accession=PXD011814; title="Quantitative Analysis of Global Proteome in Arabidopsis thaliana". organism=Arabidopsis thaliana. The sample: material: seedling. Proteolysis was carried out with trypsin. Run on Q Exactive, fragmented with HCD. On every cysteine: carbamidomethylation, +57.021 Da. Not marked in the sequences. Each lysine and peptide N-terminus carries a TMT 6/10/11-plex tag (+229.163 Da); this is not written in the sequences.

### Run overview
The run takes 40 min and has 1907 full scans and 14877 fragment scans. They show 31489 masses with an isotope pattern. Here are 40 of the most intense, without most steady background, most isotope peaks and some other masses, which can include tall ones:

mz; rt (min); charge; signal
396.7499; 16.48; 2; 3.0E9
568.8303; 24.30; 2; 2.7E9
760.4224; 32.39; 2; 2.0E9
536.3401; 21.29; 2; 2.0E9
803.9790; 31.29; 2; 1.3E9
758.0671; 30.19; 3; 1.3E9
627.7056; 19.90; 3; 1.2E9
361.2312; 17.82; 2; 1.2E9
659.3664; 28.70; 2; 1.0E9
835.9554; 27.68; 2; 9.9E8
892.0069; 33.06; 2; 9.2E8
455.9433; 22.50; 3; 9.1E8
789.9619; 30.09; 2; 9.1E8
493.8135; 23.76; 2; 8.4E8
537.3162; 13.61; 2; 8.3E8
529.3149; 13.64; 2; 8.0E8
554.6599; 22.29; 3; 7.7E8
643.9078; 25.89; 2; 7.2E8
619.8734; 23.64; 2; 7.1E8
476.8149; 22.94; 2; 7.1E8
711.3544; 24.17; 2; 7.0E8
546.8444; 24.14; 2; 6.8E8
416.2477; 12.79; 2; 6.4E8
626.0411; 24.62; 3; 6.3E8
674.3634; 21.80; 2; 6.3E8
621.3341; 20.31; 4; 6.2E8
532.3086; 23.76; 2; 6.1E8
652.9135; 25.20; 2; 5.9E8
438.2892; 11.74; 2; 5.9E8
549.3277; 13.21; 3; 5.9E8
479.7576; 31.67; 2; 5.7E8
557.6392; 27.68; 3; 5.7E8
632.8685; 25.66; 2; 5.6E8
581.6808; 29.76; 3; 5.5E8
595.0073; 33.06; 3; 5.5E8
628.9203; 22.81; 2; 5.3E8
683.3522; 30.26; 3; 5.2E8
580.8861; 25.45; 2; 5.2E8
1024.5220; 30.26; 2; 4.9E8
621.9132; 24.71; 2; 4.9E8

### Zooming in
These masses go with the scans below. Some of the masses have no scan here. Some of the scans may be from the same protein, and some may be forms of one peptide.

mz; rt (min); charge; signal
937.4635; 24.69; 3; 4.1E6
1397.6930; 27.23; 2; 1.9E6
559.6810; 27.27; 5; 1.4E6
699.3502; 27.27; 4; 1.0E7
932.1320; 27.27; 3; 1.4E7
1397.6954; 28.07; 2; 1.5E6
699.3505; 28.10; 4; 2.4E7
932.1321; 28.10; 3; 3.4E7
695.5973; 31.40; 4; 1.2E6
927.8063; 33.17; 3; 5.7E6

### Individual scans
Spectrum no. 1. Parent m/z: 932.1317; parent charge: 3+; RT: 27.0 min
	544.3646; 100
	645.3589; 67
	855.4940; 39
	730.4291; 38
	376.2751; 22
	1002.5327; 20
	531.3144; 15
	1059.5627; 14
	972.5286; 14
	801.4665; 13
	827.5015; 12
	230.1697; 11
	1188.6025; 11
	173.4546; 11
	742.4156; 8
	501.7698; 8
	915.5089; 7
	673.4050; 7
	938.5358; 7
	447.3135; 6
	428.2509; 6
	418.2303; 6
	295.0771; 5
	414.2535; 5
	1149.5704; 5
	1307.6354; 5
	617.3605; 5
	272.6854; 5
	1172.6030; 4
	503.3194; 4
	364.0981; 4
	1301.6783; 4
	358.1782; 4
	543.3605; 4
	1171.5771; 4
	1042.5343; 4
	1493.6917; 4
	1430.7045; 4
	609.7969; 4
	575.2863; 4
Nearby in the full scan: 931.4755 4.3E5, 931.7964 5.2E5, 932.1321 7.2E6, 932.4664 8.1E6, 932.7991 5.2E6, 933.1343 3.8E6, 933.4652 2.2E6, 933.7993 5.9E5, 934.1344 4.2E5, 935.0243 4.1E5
Putative peptide: MGINPIM(+15.99)M(+15.99)SAGELESGNAGEPAK
Chance of being right: 99%
Next best: none in contention
Fragment assignments:
mz,ion
230.1697,intact tag
272.6854,y3^2
295.0771,int M(+15.99)M(+15.99)
358.1782,int PIM(+15.99)
376.2751,y1
418.2303,b2
447.3135,y2
503.3194,a3
531.3144,b3
544.3646,y3
617.3605,a4
645.3589,b4
673.4050,y4
730.4291,y5
742.4156,b5
801.4665,y6
827.5015,a6
855.4940,b6
915.5089,y7
938.5358,b7-CH4SO
972.5286,y8
1002.5327,b7
1042.5343,y9-NH3
1059.5627,y9
1149.5704,b8
1171.5771,y10-NH3
1172.6030,b9-CH4SO
1188.6025,y10
1301.6783,y11
1307.6354,b10
1493.6917,b12

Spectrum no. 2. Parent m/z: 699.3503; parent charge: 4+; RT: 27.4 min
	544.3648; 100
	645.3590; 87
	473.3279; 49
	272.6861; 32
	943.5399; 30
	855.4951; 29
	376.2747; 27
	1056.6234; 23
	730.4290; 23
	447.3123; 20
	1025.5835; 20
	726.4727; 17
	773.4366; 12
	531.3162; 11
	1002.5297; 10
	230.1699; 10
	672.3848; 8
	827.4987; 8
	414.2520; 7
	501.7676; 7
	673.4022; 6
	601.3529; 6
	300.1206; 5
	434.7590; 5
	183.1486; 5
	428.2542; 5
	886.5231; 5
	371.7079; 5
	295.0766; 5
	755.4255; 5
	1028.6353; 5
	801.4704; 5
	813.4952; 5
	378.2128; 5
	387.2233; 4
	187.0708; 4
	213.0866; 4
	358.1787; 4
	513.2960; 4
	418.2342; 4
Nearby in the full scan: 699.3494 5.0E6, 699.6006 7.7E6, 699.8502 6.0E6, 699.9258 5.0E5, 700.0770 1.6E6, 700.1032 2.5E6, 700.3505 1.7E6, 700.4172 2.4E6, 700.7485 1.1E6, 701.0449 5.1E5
The same neutral mass as scan 1, in a different charge state and at about the same time. Shared peaks include that scan's b7, y1, y2, y3, y3^2, y4, y5 and y6.
Putative peptide: MGINPIM(+15.99)M(+15.99)SAGELESGNAGEPAK
Chance of being right: 99%
Next best: none in contention
Fragment assignments:
mz,ion
187.0708,int GE
230.1699,intact tag
272.6861,y3^2
295.0766,int M(+15.99)M(+15.99)
358.1787,int PIM(+15.99)
376.2747,y1
418.2342,b2
447.3123,y2
531.3162,b3
544.3648,y3
645.3590,b4
673.4022,y4
730.4290,y5
801.4704,y6
827.4987,a6
855.4951,b6
1002.5297,b7

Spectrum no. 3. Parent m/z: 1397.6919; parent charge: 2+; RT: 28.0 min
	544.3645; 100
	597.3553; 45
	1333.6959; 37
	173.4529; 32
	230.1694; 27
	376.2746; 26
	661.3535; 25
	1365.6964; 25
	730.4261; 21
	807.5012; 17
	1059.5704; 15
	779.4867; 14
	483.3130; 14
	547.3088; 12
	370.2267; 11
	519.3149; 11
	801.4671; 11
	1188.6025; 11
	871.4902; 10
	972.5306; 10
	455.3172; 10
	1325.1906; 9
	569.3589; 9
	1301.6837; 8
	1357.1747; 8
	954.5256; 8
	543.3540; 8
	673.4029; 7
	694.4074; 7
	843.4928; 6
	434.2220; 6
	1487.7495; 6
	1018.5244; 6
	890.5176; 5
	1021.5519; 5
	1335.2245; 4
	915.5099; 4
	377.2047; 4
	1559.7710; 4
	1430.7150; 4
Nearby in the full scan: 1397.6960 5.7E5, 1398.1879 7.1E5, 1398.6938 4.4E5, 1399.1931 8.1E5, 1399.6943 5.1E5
Same neutral mass as scan 2, in a different charge state. A modification may sit on another residue here, which would move the fragments between the two sites. Shared peaks include scan 2's y1, y3, y4, y5 and y6.
Putative peptide: M(+15.99)GINPIM(+15.99)MSAGELESGNAGEPAK
Chance of being right: 95%
Next best: none in contention
Fragment assignments:
mz,ion
230.1694,intact tag
370.2267,b2-CH4SO
376.2746,y1
377.2047,b1
434.2220,b2
483.3130,b3-CH4SO
519.3149,a3
544.3645,y3
547.3088,b3
597.3553,b4-CH4SO
661.3535,b4
673.4029,y4
694.4074,b5-CH4SO
730.4261,y5
801.4671,y6
843.4928,a6
871.4902,b6
915.5099,y7
954.5256,y8-H2O
972.5306,y8
1018.5244,b7
1059.5704,y9
1188.6025,y10
1301.6837,y11
1365.6964,precursor-CH4SO^2
1430.7150,y12
1487.7495,y13

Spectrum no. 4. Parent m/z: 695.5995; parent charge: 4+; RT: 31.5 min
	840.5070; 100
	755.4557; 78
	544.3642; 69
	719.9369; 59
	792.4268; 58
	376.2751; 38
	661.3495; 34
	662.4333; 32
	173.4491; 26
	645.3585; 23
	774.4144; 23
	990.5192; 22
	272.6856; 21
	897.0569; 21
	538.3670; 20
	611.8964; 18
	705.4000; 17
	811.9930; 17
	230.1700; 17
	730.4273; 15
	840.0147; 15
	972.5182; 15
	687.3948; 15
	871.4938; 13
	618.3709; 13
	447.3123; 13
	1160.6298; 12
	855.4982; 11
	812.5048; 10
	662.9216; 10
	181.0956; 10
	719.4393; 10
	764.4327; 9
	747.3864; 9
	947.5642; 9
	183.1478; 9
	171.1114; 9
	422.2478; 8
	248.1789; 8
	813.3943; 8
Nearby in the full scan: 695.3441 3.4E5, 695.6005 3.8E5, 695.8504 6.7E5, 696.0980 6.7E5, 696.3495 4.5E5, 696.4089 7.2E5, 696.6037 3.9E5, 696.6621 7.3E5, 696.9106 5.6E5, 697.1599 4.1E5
Putative peptide: M(+15.99)GINPIMMSAGELESGNAGEPAK with an M+1 precursor
Chance of being right: 25%
Next best: MGINPIM(+15.99)MSAGELESGNAGEPAK with an M+1 precursor, 25%; M(+15.99)GINPIMMSAGELESGN(+0.98)AGEPAK, 15%; MGINPIMM(+15.99)SAGELESGNAGEPAK with an M+1 precursor, 15%
Fragment assignments under the best match:
mz,ion
230.1700,intact tag
272.6856,y3^2
376.2751,y1
447.3123,y2
544.3642,y3
661.3495,b4
730.4273,y5
871.4938,b6

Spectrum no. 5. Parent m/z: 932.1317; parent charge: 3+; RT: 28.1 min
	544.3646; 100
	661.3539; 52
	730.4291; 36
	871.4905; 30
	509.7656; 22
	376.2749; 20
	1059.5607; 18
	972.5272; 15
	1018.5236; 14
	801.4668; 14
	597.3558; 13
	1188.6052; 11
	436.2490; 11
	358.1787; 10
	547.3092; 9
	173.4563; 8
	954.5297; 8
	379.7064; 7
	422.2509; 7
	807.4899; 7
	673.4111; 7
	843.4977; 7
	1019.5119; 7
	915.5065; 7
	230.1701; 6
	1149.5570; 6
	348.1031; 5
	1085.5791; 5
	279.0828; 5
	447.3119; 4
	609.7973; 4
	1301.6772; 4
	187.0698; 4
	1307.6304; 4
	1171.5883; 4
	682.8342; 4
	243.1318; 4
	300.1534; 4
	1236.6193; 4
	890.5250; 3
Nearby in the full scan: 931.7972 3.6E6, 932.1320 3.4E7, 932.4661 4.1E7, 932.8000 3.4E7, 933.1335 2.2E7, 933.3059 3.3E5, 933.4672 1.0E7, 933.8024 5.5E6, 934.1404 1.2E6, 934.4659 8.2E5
Same precursor as scan 1. A modification may sit on another residue here, which would move the fragments between the two sites. Shared peaks include scan 1's y4, y5, y6, y7, y8, y9, y10 and y11.
Putative peptide: M(+15.99)GINPIM(+15.99)MSAGELESGNAGEPAK
Chance of being right: 99%
Next best: none in contention
Fragment assignments:
mz,ion
187.0698,int GE
230.1701,intact tag
243.1318,int EL
279.0828,int M(+15.99)M
300.1534,int GEL
358.1787,int PIM(+15.99)
376.2749,y1
447.3119,y2
544.3646,y3
547.3092,b3
597.3558,b4-CH4SO
661.3539,b4
673.4111,y4
730.4291,y5
801.4668,y6
807.4899,b6-CH4SO
843.4977,a6
871.4905,b6
915.5065,y7
954.5297,y8-H2O
972.5272,y8
1018.5236,b7
1059.5607,y9
1149.5570,b8
1171.5883,y10-NH3
1188.6052,y10
1301.6772,y11
1307.6304,b10

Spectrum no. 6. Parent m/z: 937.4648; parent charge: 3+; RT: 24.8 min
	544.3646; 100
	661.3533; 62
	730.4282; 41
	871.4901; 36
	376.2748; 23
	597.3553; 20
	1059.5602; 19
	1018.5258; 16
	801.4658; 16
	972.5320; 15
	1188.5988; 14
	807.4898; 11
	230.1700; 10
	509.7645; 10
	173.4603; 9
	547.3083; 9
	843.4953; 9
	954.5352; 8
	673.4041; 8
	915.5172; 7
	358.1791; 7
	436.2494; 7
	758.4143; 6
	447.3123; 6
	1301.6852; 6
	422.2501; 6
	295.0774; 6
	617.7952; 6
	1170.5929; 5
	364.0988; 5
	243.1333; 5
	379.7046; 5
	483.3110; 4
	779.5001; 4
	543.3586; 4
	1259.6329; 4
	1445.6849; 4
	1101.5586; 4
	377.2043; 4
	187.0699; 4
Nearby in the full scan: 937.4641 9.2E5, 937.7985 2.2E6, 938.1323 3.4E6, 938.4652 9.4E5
Relative to scan 1, the neutral mass is about 16.00 Da heavier. The peaks in common include that scan's y3, y4, y5, y6, y8, y9, y10 and y11. Shifted by that mass: that scan's b3 to 547.3083, b4 to 661.3533, b6 to 871.4901.
Putative peptide: M(+15.99)GINPIMM(+31.99)SAGELESGNAGEPAK
Chance of being right: 55%
Next best: M(+15.99)GINPIM(+31.99)MSAGELESGNAGEPAK, 35%
Positional isomers that this scan does not fully resolve.
Fragment assignments under the best match:
mz,ion
187.0699,int GE
230.1700,intact tag
243.1333,int EL
295.0774,int MM(+31.99)
376.2748,y1
377.2043,b1
447.3123,y2
483.3110,b3-CH4SO
544.3646,y3
547.3083,b3
597.3553,b4-CH4SO
661.3533,b4
673.4041,y4
730.4282,y5
801.4658,y6
807.4898,b6-CH4SO
843.4953,a6
871.4901,b6
972.5320,y8
1059.5602,y9
1101.5586,b8-CH4SO
1170.5929,y10-H2O
1188.5988,y10
1259.6329,b10-CH4SO
1301.6852,y11
1445.6849,b12-CH4SO

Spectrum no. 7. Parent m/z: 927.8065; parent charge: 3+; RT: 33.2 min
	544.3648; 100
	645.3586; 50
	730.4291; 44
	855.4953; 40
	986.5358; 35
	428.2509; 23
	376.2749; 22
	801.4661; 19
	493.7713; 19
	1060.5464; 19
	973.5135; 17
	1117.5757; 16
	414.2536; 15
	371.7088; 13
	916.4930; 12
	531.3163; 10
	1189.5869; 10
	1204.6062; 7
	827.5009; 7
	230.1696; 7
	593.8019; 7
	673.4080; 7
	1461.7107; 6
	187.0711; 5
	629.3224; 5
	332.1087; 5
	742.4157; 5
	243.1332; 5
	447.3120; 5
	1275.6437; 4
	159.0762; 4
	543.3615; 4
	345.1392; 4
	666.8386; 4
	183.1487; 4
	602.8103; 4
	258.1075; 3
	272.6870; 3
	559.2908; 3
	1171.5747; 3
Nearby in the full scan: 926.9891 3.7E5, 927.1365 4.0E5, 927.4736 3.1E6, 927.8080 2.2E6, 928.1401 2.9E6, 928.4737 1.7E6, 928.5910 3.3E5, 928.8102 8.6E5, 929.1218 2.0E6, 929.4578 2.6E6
Putative peptide: MGINPIMM(+15.99)SAGELESGN(+0.98)AGEPAK with an M+2 precursor
Chance of being right: 90%
Next best: none in contention
Fragment assignments:
mz,ion
159.0762,int SA
187.0711,int GE
230.1696,intact tag
243.1332,int EL
258.1075,int AGE
272.6870,y3^2
345.1392,int SAGE
376.2749,y1
447.3120,y2
531.3163,b3
544.3648,y3
645.3586,b4
673.4080,y4
730.4291,y5
742.4157,b5
801.4661,y6
827.5009,a6
855.4953,b6
916.4930,y7
973.5135,y8
986.5358,b7
1060.5464,y9
1171.5747,y10-H2O
1189.5869,y10

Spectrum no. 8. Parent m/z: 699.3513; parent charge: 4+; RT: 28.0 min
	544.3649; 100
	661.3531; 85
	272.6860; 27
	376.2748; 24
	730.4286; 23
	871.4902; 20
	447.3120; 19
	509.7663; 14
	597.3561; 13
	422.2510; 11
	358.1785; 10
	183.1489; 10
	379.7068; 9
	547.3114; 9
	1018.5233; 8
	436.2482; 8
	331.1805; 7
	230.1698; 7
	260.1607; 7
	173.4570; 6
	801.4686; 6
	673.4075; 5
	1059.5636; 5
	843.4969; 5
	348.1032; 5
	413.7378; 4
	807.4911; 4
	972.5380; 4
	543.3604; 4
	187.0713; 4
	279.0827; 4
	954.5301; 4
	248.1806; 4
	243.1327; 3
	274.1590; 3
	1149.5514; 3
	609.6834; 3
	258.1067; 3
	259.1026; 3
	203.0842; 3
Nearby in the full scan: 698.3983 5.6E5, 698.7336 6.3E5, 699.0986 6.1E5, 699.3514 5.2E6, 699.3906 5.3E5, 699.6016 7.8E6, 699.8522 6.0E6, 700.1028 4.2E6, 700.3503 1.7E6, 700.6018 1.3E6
The same neutral mass as scan 1, in a different charge state. A modification may sit on another residue here, which would move the fragments between the two sites. Shared peaks include that scan's y2, y3, y3^2, y4, y5, y6, y8 and y9.
Putative peptide: M(+15.99)GINPIM(+15.99)MSAGELESGNAGEPAK
Chance of being right: 98%
Next best: none in contention
Fragment assignments:
mz,ion
187.0713,int GE
230.1698,intact tag
243.1327,int EL
258.1067,int AGE
259.1026,int SGN
272.6860,y3^2
279.0827,int M(+15.99)M
358.1785,int PIM(+15.99)
376.2748,y1
447.3120,y2
544.3649,y3
547.3114,b3
597.3561,b4-CH4SO
661.3531,b4
673.4075,y4
730.4286,y5
801.4686,y6
807.4911,b6-CH4SO
843.4969,a6
871.4902,b6
954.5301,b7-CH4SO
972.5380,y8
1018.5233,b7
1059.5636,y9

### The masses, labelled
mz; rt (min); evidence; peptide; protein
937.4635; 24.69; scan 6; M(+15.99)GINPIMM(+31.99)SAGELESGNAGEPAK (site uncertain); RCA
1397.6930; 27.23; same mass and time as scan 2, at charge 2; MGINPIM(+15.99)M(+15.99)SAGELESGNAGEPAK; RCA
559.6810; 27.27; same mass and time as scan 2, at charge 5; MGINPIM(+15.99)M(+15.99)SAGELESGNAGEPAK; RCA
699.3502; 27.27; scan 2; MGINPIM(+15.99)M(+15.99)SAGELESGNAGEPAK; RCA
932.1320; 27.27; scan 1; MGINPIM(+15.99)M(+15.99)SAGELESGNAGEPAK; RCA
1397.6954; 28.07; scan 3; M(+15.99)GINPIM(+15.99)MSAGELESGNAGEPAK; RCA
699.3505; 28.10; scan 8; M(+15.99)GINPIM(+15.99)MSAGELESGNAGEPAK; RCA
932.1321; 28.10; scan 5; M(+15.99)GINPIM(+15.99)MSAGELESGNAGEPAK; RCA
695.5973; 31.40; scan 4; M(+15.99)GINPIMMSAGELESGNAGEPAK with an M+1 precursor (modification uncertain); RCA
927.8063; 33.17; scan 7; MGINPIMM(+15.99)SAGELESGN(+0.98)AGEPAK with an M+2 precursor; RCA